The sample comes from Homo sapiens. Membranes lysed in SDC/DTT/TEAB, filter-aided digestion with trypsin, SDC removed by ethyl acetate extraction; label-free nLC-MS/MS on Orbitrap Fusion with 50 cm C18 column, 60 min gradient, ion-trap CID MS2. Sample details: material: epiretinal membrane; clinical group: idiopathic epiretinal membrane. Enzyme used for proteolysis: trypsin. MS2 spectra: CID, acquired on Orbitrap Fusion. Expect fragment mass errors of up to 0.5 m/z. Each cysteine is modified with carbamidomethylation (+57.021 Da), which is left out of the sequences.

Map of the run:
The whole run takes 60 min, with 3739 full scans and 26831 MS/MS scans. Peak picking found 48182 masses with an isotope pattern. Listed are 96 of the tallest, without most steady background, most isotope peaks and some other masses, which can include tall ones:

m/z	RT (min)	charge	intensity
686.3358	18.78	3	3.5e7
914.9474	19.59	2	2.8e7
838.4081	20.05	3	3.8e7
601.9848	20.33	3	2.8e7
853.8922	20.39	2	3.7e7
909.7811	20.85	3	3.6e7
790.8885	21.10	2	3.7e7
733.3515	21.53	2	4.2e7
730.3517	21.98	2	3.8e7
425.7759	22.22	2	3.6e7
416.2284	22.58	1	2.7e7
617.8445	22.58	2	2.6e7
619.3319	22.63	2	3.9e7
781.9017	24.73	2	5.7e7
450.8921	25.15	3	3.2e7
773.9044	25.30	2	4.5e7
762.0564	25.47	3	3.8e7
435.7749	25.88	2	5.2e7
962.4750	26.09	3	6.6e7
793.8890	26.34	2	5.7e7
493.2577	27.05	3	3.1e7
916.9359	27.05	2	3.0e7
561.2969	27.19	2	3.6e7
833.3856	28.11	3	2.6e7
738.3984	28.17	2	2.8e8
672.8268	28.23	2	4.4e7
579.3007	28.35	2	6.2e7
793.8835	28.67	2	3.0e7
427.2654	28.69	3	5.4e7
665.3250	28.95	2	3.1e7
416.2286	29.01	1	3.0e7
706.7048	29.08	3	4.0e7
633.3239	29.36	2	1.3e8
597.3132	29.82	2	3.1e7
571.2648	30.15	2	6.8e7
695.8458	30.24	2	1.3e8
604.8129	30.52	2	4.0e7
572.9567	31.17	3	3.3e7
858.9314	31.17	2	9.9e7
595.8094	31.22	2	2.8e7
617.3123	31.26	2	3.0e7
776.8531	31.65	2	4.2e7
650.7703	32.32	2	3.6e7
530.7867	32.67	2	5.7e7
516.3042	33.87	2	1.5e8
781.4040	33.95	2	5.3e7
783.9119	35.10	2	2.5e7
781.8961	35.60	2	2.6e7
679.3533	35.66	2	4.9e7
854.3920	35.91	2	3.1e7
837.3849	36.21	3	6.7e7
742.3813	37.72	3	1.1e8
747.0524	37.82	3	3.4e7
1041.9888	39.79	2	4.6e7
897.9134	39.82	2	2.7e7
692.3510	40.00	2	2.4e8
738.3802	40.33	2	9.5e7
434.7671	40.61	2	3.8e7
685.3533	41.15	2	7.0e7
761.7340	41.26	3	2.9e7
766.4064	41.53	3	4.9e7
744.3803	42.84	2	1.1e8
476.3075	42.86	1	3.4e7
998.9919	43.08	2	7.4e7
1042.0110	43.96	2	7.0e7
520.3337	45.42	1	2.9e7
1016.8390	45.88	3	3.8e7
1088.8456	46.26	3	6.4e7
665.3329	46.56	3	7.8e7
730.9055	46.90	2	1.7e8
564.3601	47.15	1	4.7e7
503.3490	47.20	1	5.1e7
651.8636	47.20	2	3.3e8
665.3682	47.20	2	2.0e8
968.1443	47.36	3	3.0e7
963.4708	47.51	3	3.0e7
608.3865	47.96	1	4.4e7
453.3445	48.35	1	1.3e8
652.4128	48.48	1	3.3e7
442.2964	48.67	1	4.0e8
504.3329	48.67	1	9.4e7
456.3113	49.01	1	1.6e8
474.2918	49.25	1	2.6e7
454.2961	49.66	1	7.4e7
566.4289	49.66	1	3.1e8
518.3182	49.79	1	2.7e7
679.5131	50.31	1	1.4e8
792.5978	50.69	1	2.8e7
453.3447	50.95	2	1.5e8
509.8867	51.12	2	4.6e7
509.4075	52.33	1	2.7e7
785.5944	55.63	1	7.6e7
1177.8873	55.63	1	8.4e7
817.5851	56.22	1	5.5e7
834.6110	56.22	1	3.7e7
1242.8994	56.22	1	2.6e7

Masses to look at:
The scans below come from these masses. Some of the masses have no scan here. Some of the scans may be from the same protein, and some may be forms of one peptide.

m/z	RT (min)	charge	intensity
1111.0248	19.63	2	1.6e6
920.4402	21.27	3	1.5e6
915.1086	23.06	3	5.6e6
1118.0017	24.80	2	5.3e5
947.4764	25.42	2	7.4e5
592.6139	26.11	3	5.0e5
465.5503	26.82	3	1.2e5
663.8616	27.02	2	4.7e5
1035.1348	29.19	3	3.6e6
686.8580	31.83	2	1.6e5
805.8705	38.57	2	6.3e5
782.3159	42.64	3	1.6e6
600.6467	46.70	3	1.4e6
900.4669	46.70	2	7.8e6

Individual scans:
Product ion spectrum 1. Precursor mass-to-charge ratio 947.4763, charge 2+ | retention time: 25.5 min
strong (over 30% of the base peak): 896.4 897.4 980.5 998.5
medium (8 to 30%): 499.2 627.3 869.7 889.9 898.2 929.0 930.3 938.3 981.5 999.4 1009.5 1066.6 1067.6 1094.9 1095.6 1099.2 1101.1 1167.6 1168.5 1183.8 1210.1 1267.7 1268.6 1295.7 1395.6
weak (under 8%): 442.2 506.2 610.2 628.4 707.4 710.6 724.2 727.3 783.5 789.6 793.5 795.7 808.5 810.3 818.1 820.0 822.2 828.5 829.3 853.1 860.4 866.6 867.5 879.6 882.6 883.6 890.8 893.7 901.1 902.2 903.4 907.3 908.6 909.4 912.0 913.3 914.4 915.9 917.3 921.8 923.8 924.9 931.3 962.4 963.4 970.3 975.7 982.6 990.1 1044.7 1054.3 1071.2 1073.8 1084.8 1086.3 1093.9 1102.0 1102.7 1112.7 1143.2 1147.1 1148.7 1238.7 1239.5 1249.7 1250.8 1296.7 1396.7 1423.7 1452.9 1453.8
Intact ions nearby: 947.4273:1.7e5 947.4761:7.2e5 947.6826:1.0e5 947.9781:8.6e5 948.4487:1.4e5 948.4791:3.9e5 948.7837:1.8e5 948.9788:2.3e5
Assignment: GVQGEQGATGLP[Oxidation]GVQGPP[Oxidation]GR
Match confidence: 0.70
Could also be: something unlisted, 0.30
Source protein: Collagen alpha-1(IX) chain (COL9A1, P20849), if the peptide is right
Annotated peaks:
| m/z | ion |
|---|---|
| 442.2 | y(4) |
| 499.2 | y(5) |
| 627.3 | y(6) |
| 727.3 | b(8) |
| 783.5 | y(8) |
| 810.3 | b(9)-H2O |
| 828.5 | b(9) |
| 829.3 | b(9) M+1 |
| 869.7 | y(18)^2 |
| 896.4 | y(9) |
| 897.4 | y(9) M+1 |
| 938.3 | precursor-H2O^2 |
| 980.5 | b(11)-H2O |
| 981.5 | b(11)-H2O M+1 |
| 998.5 | b(11) |
| 999.4 | b(11) M+1 |
| 1009.5 | y(10) |
| 1066.6 | y(11) |
| 1067.6 | y(11) M+1 |
| 1167.6 | y(12) |
| 1249.7 | b(14)-H2O |
| 1250.8 | b(14)-H2O M+1 |
| 1267.7 | b(14) |
| 1268.6 | b(14) M+1 |
| 1295.7 | y(14) |
| 1296.7 | y(14) M+1 |
| 1395.6 | b(15) |
| 1396.7 | b(15) M+1 |
| 1423.7 | y(15) |

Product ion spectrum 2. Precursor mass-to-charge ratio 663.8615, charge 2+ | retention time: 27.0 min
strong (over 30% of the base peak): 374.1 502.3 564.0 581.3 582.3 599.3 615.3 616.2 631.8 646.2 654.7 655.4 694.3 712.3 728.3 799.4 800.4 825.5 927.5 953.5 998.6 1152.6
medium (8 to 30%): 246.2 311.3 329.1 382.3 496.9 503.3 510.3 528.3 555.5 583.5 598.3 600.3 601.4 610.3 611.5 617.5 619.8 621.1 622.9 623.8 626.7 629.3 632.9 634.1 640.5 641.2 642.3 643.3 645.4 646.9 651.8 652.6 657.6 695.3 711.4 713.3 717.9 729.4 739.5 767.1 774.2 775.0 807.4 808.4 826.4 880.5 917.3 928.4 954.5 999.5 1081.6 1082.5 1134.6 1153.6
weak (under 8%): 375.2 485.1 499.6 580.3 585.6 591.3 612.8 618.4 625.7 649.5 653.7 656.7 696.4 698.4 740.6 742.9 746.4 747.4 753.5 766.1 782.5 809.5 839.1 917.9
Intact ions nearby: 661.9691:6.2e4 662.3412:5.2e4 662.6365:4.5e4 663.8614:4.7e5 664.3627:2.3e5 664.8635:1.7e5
Assignment: EAQAQAILQQAR
Match confidence: 0.99
Could also be: none
Source protein: Collagen alpha-1(XI) chain (COL11A1, P12107) (or a close relative)
Annotated peaks:
| m/z | ion |
|---|---|
| 246.2 | y(2) |
| 329.1 | b(3) |
| 374.1 | y(3) |
| 375.2 | y(3) M+1 |
| 485.1 | y(4)-NH3 |
| 502.3 | y(4) |
| 503.3 | y(4) M+1 |
| 510.3 | b(5)-H2O |
| 528.3 | b(5) |
| 564.0 | y(10)^2 |
| 581.3 | b(6)-H2O |
| 598.3 | y(5)-NH3 |
| 599.3 | b(6) |
| 600.3 | b(6) M+1 |
| 615.3 | y(5) |
| 616.2 | y(5) M+1 |
| 654.7 | precursor-H2O^2 |
| 694.3 | b(7)-H2O |
| 711.4 | y(6)-NH3 |
| 712.3 | b(7) |
| 713.3 | b(7) M+1 |
| 728.3 | y(6) |
| 729.4 | y(6) M+1 |
| 782.5 | y(7)-NH3 |
| 799.4 | y(7) |
| 800.4 | y(7) M+1 |
| 807.4 | b(8)-H2O |
| 825.5 | b(8) |
| 826.4 | b(8) M+1 |
| 927.5 | y(8) |
| 928.4 | y(8) M+1 |
| 953.5 | b(9) |
| 954.5 | b(9) M+1 |
| 998.6 | y(9) |
| 999.5 | y(9) M+1 |
| 1081.6 | b(10) |
| 1082.5 | b(10) M+1 |
| 1134.6 | b(11)-H2O |
| 1152.6 | b(11) |
| 1153.6 | b(11) M+1 |

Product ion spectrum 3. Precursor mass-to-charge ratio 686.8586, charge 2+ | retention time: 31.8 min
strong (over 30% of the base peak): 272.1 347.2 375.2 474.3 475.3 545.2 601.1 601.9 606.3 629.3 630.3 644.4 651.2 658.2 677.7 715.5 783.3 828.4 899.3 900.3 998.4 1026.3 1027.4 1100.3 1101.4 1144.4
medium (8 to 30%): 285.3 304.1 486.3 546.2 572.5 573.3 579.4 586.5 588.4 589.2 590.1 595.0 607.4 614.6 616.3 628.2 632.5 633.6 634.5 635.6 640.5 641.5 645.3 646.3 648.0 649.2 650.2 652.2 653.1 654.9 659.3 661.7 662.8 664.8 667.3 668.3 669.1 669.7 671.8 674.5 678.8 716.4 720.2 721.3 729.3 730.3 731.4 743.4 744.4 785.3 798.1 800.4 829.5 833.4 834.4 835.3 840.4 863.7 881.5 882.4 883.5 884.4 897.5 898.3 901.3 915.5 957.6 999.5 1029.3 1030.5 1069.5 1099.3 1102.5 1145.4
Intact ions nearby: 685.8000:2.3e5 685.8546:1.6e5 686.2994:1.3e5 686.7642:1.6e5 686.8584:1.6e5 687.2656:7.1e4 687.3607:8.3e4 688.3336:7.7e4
Assignment: AASGEELAVAVAER
Match confidence: 0.99
Could also be: none
Source protein: Retinaldehyde-binding protein 1 (RLBP1, P12271)
Annotated peaks:
| m/z | ion |
|---|---|
| 304.1 | y(2) |
| 375.2 | y(3) |
| 474.3 | y(4) |
| 545.2 | y(5) or b(6) |
| 644.4 | y(6) |
| 645.3 | y(6) M+1 |
| 658.2 | b(7) |
| 677.7 | precursor-H2O^2 |
| 715.5 | y(7) |
| 716.4 | y(7) M+1 |
| 729.3 | b(8) |
| 730.3 | b(8) M+1 |
| 828.4 | y(8) or b(9) |
| 881.5 | b(10)-H2O |
| 899.3 | b(10) |
| 900.3 | b(10) M+1 |
| 957.6 | y(9) |
| 998.4 | b(11) |
| 999.5 | b(11) M+1 |
| 1069.5 | b(12) |

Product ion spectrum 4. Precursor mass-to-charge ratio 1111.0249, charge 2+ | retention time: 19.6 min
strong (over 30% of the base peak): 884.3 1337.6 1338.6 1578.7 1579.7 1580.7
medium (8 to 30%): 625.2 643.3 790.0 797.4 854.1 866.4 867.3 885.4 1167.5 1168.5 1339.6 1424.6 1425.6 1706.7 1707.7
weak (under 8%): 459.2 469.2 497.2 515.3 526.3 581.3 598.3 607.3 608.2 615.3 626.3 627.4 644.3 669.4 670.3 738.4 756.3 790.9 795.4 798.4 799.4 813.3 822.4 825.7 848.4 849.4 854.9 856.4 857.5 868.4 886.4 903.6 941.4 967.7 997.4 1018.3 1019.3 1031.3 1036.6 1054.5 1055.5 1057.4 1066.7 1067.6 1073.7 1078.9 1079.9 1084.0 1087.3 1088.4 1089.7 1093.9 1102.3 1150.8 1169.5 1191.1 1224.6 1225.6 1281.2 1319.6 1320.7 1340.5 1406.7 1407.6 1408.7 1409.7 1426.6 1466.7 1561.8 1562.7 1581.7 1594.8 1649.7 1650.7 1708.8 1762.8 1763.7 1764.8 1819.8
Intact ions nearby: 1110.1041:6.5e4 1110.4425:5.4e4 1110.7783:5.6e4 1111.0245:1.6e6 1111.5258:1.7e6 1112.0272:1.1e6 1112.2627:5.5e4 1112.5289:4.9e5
Assignment: unidentified

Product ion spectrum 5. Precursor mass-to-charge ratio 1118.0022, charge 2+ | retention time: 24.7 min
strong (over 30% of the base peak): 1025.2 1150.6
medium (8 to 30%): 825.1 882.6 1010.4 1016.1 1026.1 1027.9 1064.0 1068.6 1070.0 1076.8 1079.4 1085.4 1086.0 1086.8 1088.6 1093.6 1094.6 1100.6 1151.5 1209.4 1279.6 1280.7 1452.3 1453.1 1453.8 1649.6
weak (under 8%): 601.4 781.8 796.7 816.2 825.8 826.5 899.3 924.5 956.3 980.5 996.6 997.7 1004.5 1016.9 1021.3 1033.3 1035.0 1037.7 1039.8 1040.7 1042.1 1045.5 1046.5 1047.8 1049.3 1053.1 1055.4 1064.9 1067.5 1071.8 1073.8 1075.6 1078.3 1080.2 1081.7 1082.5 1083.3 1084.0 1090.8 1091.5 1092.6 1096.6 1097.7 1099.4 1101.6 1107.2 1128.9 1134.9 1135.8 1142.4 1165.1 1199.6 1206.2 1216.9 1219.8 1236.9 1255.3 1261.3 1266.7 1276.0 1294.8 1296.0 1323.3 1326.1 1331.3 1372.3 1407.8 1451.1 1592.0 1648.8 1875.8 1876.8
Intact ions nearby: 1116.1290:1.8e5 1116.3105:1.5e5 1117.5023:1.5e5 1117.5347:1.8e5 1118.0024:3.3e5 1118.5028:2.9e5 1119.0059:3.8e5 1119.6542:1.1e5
Assignment: GEP[Oxidation]GDDGPSGAEGPP[Oxidation]GPQGLAGQR
Match confidence: 0.65
Could also be: GEP[Oxidation]GDDGPSGAEGP[Oxidation]PGPQGLAGQR, 0.05; something unlisted, 0.30
Source protein: Collagen alpha-1(II) chain (COL2A1, P02458), if the peptide is right
Annotated peaks under the best match:
| m/z | ion |
|---|---|
| 601.4 | y(6) |
| 825.1 | y(18)^2 |
| 826.5 | y(8) |
| 882.6 | y(19)^2 |
| 956.3 | b(11) |
| 996.6 | y(10) |
| 997.7 | y(10) M+1 |
| 1016.1 | y(22)-H2O^2 |
| 1025.2 | y(22)^2 |
| 1067.5 | b(12)-H2O |
| 1075.6 | y(11)-H2O |
| 1085.4 | b(12) |
| 1093.6 | y(11) |
| 1094.6 | y(11) M+1 |
| 1142.4 | b(13) |
| 1150.6 | y(12) |
| 1151.5 | y(12) M+1 |
| 1279.6 | y(13) |
| 1407.8 | y(15) |
| 1648.8 | y(18) |
| 1649.6 | y(18) M+1 |
| 1875.8 | b(21) |
| 1876.8 | b(21) M+1 |

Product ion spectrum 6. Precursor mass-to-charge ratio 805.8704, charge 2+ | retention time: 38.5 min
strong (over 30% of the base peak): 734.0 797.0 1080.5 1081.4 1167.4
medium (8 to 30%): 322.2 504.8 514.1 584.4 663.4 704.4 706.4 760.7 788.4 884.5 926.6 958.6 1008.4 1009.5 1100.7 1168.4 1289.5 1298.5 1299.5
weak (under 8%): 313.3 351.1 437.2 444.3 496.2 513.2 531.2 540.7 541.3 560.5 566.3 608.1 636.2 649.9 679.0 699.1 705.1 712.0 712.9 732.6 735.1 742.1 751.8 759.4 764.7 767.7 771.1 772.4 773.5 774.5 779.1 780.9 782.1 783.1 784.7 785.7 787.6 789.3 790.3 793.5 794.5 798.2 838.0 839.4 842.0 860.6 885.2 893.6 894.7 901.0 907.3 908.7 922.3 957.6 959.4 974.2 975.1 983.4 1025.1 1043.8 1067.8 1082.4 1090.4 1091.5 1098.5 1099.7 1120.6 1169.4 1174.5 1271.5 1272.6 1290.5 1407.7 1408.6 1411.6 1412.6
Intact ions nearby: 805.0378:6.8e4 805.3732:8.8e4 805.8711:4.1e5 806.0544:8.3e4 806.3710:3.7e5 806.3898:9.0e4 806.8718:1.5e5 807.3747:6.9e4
Assignment: QALMSPGSCLEDFR
Match confidence: 0.99
Could also be: none
Source protein: Collagen alpha-4(IV) chain (COL4A4, P53420)
Annotated peaks:
| m/z | ion |
|---|---|
| 313.3 | b(3) |
| 322.2 | y(2) |
| 437.2 | y(3) |
| 444.3 | b(4) |
| 513.2 | b(5)-H2O |
| 514.1 | b(5)-NH3 |
| 531.2 | b(5) |
| 566.3 | y(4) |
| 584.4 | y(10)^2 |
| 706.4 | y(12)^2 |
| 772.4 | b(8) |
| 797.0 | precursor-H2O^2 |
| 839.4 | y(6) |
| 926.6 | y(7) |
| 983.4 | y(8) |
| 1080.5 | y(9) |
| 1081.4 | y(9) M+1 |
| 1167.4 | y(10) |
| 1168.4 | y(10) M+1 |
| 1174.5 | b(11) |
| 1271.5 | b(12)-H2O |
| 1272.6 | b(12)-NH3 |
| 1289.5 | b(12) |
| 1290.5 | b(12) M+1 |
| 1298.5 | y(11) |
| 1299.5 | y(11) M+1 |
| 1411.6 | y(12) |
| 1412.6 | y(12) M+1 |

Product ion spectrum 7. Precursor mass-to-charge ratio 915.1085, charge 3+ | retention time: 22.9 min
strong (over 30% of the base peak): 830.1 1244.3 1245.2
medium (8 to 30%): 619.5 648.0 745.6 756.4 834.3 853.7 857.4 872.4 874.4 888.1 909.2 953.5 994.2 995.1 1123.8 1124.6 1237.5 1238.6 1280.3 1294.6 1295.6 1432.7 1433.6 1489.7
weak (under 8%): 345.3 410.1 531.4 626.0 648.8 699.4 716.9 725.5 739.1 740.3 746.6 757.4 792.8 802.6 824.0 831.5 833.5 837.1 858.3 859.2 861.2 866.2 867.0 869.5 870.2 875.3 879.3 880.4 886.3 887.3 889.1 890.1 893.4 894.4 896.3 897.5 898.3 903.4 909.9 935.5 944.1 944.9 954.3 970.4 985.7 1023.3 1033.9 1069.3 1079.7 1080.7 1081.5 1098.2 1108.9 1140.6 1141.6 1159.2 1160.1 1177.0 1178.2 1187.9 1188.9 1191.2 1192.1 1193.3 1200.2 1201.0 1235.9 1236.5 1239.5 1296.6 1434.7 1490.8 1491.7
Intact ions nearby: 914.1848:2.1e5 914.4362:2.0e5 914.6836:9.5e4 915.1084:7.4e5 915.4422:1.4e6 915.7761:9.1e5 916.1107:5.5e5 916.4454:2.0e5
Assignment: QGAP[Oxidation]GASGDRGP[Oxidation]P[Oxidation]GPVGPP[Oxidation]GLTGPAGEP[Oxidation]GR
Match confidence: 0.65
Could also be: QGAP[Oxidation]GASGDRGP[Oxidation]P[Oxidation]GPVGP[Oxidation]PGLTGPAGEP[Oxidation]GR, 0.05; something unlisted, 0.30
Source protein: Collagen alpha-1(II) chain (COL2A1, P02458), if the peptide is right
Annotated peaks under the best match:
| m/z | ion |
|---|---|
| 345.3 | y(3) |
| 619.5 | y(13)^2 |
| 648.0 | y(14)^2 |
| 699.4 | y(7) |
| 745.6 | y(16)^2 or b(17)-NH3^2 |
| 756.4 | y(8) |
| 830.1 | y(27)^3 |
| 853.7 | y(28)^3 |
| 857.4 | y(9) |
| 858.3 | y(9) M+1 |
| 872.4 | y(29)^3 |
| 909.2 | precursor-H2O^3 |
| 944.1 | b(21)^2 |
| 953.5 | y(10)-NH3 or b(11)-NH3 |
| 994.2 | y(21)^2 |
| 1123.8 | y(24)^2 |
| 1140.6 | y(12) |
| 1159.2 | y(25)^2 |
| 1200.2 | b(27)^2 |
| 1237.5 | y(13) |
| 1238.6 | y(13) M+1 |
| 1244.3 | y(27)^2 |
| 1294.6 | y(14) |
| 1295.6 | y(14) M+1 |
| 1432.7 | b(16)-NH3 |
| 1433.6 | b(16)-NH3 M+1 |
| 1489.7 | b(17)-NH3 |

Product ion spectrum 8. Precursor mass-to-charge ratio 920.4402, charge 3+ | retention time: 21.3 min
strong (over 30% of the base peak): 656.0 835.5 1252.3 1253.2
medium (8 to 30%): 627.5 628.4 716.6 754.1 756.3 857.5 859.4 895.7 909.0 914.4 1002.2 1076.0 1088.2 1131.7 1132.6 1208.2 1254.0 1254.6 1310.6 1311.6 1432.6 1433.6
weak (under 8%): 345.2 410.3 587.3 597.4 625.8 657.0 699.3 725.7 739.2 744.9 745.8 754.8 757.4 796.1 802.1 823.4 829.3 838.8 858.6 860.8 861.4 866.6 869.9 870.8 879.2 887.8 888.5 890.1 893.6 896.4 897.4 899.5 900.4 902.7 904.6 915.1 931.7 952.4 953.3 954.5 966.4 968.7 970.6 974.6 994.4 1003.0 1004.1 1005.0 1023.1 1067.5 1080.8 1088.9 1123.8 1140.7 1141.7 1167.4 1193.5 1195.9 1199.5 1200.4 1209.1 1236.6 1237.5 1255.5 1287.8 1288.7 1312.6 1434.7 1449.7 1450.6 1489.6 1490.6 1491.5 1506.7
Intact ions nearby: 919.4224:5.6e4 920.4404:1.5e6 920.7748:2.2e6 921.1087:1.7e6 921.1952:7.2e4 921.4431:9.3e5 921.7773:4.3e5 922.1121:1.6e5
Assignment: QGAP[Oxidation]GASGDRGPP[Oxidation]GP[Oxidation]VGP[Oxidation]P[Oxidation]GLTGPAGEP[Oxidation]GR
Match confidence: 0.60
Could also be: QGAP[Oxidation]GASGDRGP[Oxidation]P[Oxidation]GPVGP[Oxidation]P[Oxidation]GLTGPAGEP[Oxidation]GR, 0.10; QGAP[Oxidation]GASGDRGP[Oxidation]PGP[Oxidation]VGP[Oxidation]P[Oxidation]GLTGPAGEP[Oxidation]GR, 0.05; something unlisted, 0.25
Source protein: Collagen alpha-1(II) chain (COL2A1, P02458), if the peptide is right
Annotated peaks under the best match:
| m/z | ion |
|---|---|
| 345.2 | y(3) |
| 627.5 | y(13)^2 |
| 656.0 | y(14)^2 |
| 699.3 | y(7) |
| 716.6 | b(16)-H2O^2 |
| 754.1 | b(17)^2 |
| 756.3 | y(8) |
| 835.5 | y(27)^3 |
| 857.5 | y(9) |
| 858.6 | y(9) M+1 |
| 895.7 | y(19)^2 or b(20)^2 |
| 914.4 | precursor-H2O^3 |
| 1002.2 | y(21)^2 |
| 1067.5 | b(12) |
| 1088.2 | y(23)^2 |
| 1131.7 | y(24)^2 |
| 1140.7 | y(12) |
| 1208.2 | b(27)^2 |
| 1252.3 | y(27)^2 |
| 1287.8 | y(28)^2 |
| 1310.6 | y(14) |
| 1311.6 | y(14) M+1 |
| 1449.7 | b(16) |
| 1506.7 | b(17) |

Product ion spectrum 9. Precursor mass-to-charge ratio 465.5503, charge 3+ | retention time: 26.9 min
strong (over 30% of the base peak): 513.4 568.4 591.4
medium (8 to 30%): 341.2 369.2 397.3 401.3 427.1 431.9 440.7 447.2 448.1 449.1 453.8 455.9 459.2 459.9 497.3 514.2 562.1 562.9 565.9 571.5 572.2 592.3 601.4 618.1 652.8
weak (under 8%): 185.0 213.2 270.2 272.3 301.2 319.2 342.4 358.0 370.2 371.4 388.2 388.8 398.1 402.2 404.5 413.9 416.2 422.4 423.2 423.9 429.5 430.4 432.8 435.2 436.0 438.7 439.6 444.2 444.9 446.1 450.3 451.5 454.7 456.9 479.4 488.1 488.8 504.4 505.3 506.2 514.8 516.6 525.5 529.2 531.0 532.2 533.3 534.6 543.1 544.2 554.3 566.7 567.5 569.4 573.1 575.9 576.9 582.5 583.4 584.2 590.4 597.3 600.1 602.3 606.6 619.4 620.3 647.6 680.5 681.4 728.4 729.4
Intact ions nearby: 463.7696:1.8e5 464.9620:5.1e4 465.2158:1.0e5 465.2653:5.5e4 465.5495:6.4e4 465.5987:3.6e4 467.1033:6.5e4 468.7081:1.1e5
Assignment: no reliable match

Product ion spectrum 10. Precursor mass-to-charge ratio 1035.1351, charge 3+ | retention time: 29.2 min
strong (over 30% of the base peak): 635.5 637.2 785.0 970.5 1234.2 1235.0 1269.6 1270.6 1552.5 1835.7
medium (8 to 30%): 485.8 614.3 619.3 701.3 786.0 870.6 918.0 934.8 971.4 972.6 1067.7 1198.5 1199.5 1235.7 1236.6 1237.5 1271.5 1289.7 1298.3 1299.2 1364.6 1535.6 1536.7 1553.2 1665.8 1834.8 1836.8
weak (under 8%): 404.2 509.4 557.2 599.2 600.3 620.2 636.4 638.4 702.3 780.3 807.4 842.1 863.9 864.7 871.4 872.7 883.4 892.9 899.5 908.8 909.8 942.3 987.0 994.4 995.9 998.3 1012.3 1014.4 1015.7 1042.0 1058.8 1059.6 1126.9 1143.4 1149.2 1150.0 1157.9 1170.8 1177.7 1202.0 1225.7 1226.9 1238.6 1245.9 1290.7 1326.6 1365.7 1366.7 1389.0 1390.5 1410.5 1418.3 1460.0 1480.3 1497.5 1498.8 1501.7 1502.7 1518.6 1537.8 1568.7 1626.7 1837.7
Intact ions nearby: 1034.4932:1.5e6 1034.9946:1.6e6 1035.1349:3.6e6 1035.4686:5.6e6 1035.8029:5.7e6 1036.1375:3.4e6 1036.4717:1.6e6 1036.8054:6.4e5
Assignment: GP[Oxidation]P[Oxidation]GPAGAP[Oxidation]GPQGFQGNP[Oxidation]GEP[Oxidation]GEP[Oxidation]GVSGPMGPR
Match confidence: 0.20
Could also be: GPP[Oxidation]GP[Oxidation]AGAP[Oxidation]GPQGFQGNP[Oxidation]GEP[Oxidation]GEP[Oxidation]GVSGPMGPR, 0.15; something unlisted, 0.65
Source protein: Collagen alpha-1(II) chain (COL2A1, P02458), if the peptide is right
Annotated peaks under the best match:
| m/z | ion |
|---|---|
| 485.8 | y(10)^2 |
| 509.4 | b(6) |
| 557.2 | y(5) |
| 614.3 | y(6) |
| 635.5 | y(13)^2 |
| 637.2 | b(8) |
| 638.4 | b(8) M+1 |
| 701.3 | y(7) |
| 785.0 | y(16)^2 |
| 807.4 | b(10) |
| 842.1 | y(17)^2 |
| 870.6 | y(18)^2 |
| 908.8 | b(20)-H2O^2 |
| 918.0 | b(20)^2 |
| 934.8 | y(19)^2 |
| 970.5 | y(10) |
| 971.4 | y(10) M+1 |
| 1014.4 | b(12)-H2O |
| 1067.7 | b(23)^2 |
| 1149.2 | y(23)^2 |
| 1177.7 | y(24)^2 |
| 1202.0 | b(26)^2 |
| 1234.2 | y(25)^2 |
| 1236.6 | b(14) or b(27)-H2O^2 |
| 1269.6 | y(13) |
| 1270.6 | y(13) M+1 |
| 1298.3 | y(27)^2 |
| 1364.6 | b(15) |
| 1365.7 | b(15) M+1 |
| 1410.5 | y(30)^2 |
| 1518.6 | b(17)-NH3 |
| 1535.6 | b(17) |
| 1536.7 | b(17) M+1 |
| 1568.7 | y(16) |
| 1665.8 | y(17)-NH3 |
| 1834.8 | b(20) |
| 1835.7 | b(20) M+1 |

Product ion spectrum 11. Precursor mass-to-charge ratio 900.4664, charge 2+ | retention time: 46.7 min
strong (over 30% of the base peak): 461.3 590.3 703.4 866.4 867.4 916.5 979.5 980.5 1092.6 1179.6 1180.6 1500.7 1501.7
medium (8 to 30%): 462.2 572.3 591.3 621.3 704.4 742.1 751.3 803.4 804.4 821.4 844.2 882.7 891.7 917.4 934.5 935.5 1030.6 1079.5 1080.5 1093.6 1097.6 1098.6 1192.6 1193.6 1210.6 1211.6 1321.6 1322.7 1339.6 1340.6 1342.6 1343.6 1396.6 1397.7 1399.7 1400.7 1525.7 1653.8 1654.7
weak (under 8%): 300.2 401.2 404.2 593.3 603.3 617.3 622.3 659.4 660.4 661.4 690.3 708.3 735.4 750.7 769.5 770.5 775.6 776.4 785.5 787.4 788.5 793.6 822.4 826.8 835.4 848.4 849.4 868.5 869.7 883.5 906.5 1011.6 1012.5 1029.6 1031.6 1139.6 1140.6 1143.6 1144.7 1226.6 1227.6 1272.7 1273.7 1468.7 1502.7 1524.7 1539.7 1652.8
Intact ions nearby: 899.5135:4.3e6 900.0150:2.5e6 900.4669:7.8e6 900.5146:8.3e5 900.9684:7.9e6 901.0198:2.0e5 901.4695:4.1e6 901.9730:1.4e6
Assignment: LWTGYSLLYLEGQEK
Match confidence: 0.99
Could also be: none
Source protein: Collagen alpha-4(IV) chain (COL4A4, P53420)
Annotated peaks:
| m/z | ion |
|---|---|
| 300.2 | b(2) |
| 401.2 | b(3) |
| 404.2 | y(3) |
| 461.3 | y(4) |
| 462.2 | y(4) M+1 |
| 572.3 | y(5)-H2O |
| 590.3 | y(5) |
| 591.3 | y(5) M+1 |
| 593.3 | a(5) |
| 603.3 | b(5)-H2O |
| 621.3 | b(5) |
| 690.3 | b(6)-H2O |
| 703.4 | y(6) |
| 704.4 | y(6) M+1 |
| 708.3 | b(6) |
| 751.3 | y(13)^2 |
| 803.4 | b(7)-H2O |
| 804.4 | b(7)-H2O M+1 |
| 821.4 | b(7) |
| 822.4 | b(7) M+1 |
| 844.2 | y(14)^2 |
| 848.4 | y(7)-H2O |
| 866.4 | y(7) |
| 867.4 | y(7) M+1 |
| 891.7 | precursor-H2O^2 |
| 906.5 | a(8) |
| 916.5 | b(8)-H2O |
| 917.4 | b(8)-H2O M+1 |
| 934.5 | b(8) |
| 935.5 | b(8) M+1 |
| 979.5 | y(8) |
| 980.5 | y(8) M+1 |
| 1079.5 | b(9)-H2O |
| 1080.5 | b(9)-H2O M+1 |
| 1092.6 | y(9) |
| 1093.6 | y(9) M+1 |
| 1097.6 | b(9) |
| 1098.6 | b(9) M+1 |
| 1179.6 | y(10) |
| 1180.6 | y(10) M+1 |
| 1192.6 | b(10)-H2O |
| 1193.6 | b(10)-H2O M+1 |
| 1210.6 | b(10) |
| 1211.6 | b(10) M+1 |
| 1321.6 | b(11)-H2O |
| 1322.7 | b(11)-H2O M+1 |
| 1339.6 | b(11) |
| 1340.6 | b(11) M+1 |
| 1342.6 | y(11) |
| 1343.6 | y(11) M+1 |
| 1396.6 | b(12) |
| 1399.7 | y(12) |
| 1400.7 | y(12) M+1 |
| 1500.7 | y(13) |
| 1501.7 | y(13) M+1 |
| 1524.7 | b(13) |
| 1653.8 | b(14) |
| 1654.7 | b(14) M+1 |

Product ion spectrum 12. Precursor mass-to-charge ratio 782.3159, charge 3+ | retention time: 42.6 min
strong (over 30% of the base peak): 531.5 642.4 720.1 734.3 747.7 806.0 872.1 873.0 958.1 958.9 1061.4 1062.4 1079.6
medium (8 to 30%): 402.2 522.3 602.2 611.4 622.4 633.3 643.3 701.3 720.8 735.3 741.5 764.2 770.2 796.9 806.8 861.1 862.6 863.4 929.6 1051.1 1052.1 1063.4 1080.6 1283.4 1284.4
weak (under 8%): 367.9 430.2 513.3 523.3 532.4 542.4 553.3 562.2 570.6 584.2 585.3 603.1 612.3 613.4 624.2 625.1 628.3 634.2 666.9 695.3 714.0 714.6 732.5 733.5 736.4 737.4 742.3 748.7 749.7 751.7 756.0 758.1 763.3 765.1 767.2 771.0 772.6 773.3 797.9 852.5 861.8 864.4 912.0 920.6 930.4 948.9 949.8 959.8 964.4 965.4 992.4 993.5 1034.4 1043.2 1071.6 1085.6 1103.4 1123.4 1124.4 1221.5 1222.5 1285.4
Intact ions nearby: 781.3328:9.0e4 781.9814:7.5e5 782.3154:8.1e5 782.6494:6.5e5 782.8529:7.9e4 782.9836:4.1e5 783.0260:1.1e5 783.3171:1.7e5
Assignment: ENENDGESSVGTNM[Oxidation]GWADAM[Oxidation]AK
Match confidence: 0.55
Could also be: something unlisted, 0.45
Source protein: RRP15-like protein (RRP15, Q9Y3B9), if the peptide is right
Annotated peaks:
| m/z | ion |
|---|---|
| 531.5 | b(10)^2 |
| 584.2 | b(5)-H2O |
| 602.2 | b(5) |
| 603.1 | b(5) M+1 |
| 622.4 | y(6) |
| 770.2 | b(7)-H2O |
| 862.6 | b(16)^2 |
| 863.4 | y(17)-H2O^2 |
| 872.1 | y(17)^2 |
| 1061.4 | b(10) |
| 1062.4 | b(10) M+1 |

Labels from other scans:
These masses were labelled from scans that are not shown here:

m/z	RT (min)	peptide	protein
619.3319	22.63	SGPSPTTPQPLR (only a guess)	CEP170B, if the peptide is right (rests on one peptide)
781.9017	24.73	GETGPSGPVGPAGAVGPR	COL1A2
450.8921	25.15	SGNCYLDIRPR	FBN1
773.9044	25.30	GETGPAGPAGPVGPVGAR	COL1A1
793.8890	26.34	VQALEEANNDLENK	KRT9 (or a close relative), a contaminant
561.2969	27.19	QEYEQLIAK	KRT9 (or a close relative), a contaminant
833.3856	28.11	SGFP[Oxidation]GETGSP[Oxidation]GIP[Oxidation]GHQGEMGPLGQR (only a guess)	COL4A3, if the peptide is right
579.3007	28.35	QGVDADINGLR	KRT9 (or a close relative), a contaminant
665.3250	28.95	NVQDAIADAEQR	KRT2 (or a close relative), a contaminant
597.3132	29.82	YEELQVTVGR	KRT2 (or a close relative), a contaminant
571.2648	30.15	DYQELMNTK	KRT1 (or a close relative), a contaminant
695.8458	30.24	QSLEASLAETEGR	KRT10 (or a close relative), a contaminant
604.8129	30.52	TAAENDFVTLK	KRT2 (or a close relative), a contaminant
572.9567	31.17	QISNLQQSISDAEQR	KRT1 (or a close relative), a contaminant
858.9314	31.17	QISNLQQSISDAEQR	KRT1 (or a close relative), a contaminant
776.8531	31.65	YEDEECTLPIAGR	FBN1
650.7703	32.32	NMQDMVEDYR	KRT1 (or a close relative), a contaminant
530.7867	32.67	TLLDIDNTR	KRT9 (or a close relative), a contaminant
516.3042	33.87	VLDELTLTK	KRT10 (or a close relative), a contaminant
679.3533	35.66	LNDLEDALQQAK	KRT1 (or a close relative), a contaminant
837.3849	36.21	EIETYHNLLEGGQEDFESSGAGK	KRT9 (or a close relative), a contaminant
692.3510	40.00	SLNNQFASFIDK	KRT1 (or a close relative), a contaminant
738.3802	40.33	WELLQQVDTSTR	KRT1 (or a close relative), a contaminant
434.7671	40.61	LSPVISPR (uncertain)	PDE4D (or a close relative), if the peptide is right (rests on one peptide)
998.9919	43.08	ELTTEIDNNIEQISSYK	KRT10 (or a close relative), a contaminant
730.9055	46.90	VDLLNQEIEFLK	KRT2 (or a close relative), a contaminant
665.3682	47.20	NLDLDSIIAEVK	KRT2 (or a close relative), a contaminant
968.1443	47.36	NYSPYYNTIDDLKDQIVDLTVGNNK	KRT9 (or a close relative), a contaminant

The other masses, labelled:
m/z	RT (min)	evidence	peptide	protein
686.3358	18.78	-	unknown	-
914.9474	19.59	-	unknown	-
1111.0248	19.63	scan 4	unknown	-
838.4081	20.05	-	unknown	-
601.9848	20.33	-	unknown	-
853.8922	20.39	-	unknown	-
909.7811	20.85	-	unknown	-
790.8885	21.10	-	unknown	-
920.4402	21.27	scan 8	QGAP[Oxidation]GASGDRGPP[Oxidation]GP[Oxidation]VGP[Oxidation]P[Oxidation]GLTGPAGEP[Oxidation]GR (uncertain)	COL2A1, if the peptide is right
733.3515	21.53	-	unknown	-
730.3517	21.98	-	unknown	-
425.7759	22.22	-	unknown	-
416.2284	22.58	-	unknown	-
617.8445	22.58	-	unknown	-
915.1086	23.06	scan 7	QGAP[Oxidation]GASGDRGP[Oxidation]P[Oxidation]GPVGPP[Oxidation]GLTGPAGEP[Oxidation]GR (uncertain)	COL2A1, if the peptide is right
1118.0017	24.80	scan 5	GEP[Oxidation]GDDGPSGAEGPP[Oxidation]GPQGLAGQR (uncertain)	COL2A1, if the peptide is right
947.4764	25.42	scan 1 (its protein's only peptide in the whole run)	GVQGEQGATGLP[Oxidation]GVQGPP[Oxidation]GR (uncertain)	COL9A1, if the peptide is right (rests on one peptide)
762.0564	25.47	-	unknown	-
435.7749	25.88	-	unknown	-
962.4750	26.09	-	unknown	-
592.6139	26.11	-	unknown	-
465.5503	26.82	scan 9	unknown	-
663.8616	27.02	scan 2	EAQAQAILQQAR	COL11A1 (or a close relative)
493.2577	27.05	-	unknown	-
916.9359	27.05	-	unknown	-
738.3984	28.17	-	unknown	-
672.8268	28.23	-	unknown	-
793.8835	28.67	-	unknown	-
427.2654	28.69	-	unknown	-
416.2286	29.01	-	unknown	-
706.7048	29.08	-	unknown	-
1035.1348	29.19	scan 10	GP[Oxidation]P[Oxidation]GPAGAP[Oxidation]GPQGFQGNP[Oxidation]GEP[Oxidation]GEP[Oxidation]GVSGPMGPR (only a guess)	COL2A1, if the peptide is right
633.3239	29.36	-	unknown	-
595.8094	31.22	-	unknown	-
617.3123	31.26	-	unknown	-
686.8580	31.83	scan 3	AASGEELAVAVAER	RLBP1
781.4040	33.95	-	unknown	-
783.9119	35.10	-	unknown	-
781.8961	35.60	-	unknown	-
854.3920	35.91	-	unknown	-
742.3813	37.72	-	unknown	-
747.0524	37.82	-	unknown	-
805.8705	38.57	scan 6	QALMSPGSCLEDFR	COL4A4
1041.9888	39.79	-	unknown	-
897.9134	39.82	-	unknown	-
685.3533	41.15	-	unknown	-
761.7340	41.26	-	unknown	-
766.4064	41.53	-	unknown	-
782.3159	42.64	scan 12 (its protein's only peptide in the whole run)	ENENDGESSVGTNM[Oxidation]GWADAM[Oxidation]AK (uncertain)	RRP15, if the peptide is right (rests on one peptide)
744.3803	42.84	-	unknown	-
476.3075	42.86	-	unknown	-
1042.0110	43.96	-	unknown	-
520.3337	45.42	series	probably an ethoxylated polymer, one of a series with steps of C2H4O	-
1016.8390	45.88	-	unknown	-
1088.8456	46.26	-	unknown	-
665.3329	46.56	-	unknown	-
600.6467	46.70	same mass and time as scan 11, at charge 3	LWTGYSLLYLEGQEK	COL4A4
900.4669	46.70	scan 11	LWTGYSLLYLEGQEK	COL4A4
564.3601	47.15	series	probably an ethoxylated polymer, one of a series with steps of C2H4O	-
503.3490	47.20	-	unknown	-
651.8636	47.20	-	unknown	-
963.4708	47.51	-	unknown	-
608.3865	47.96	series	probably an ethoxylated polymer, one of a series with steps of C2H4O	-
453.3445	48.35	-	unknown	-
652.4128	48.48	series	probably an ethoxylated polymer, one of a series with steps of C2H4O	-
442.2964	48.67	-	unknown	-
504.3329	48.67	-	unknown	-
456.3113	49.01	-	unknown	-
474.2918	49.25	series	probably an ethoxylated polymer, one of a series with steps of C2H4O	-
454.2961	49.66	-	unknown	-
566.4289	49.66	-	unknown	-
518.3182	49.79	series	probably an ethoxylated polymer, one of a series with steps of C2H4O	-
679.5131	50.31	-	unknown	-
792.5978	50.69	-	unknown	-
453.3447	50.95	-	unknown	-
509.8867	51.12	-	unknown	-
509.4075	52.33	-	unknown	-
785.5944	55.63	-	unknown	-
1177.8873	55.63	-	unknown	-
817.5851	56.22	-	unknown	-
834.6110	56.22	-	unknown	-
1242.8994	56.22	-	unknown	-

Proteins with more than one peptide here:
- Scans 6 and 11: 2 peptides of Collagen alpha-4(IV) chain (COL4A4, P53420). These scans cover residues 1487-1501 and 1614-1627 of its 1690 residues.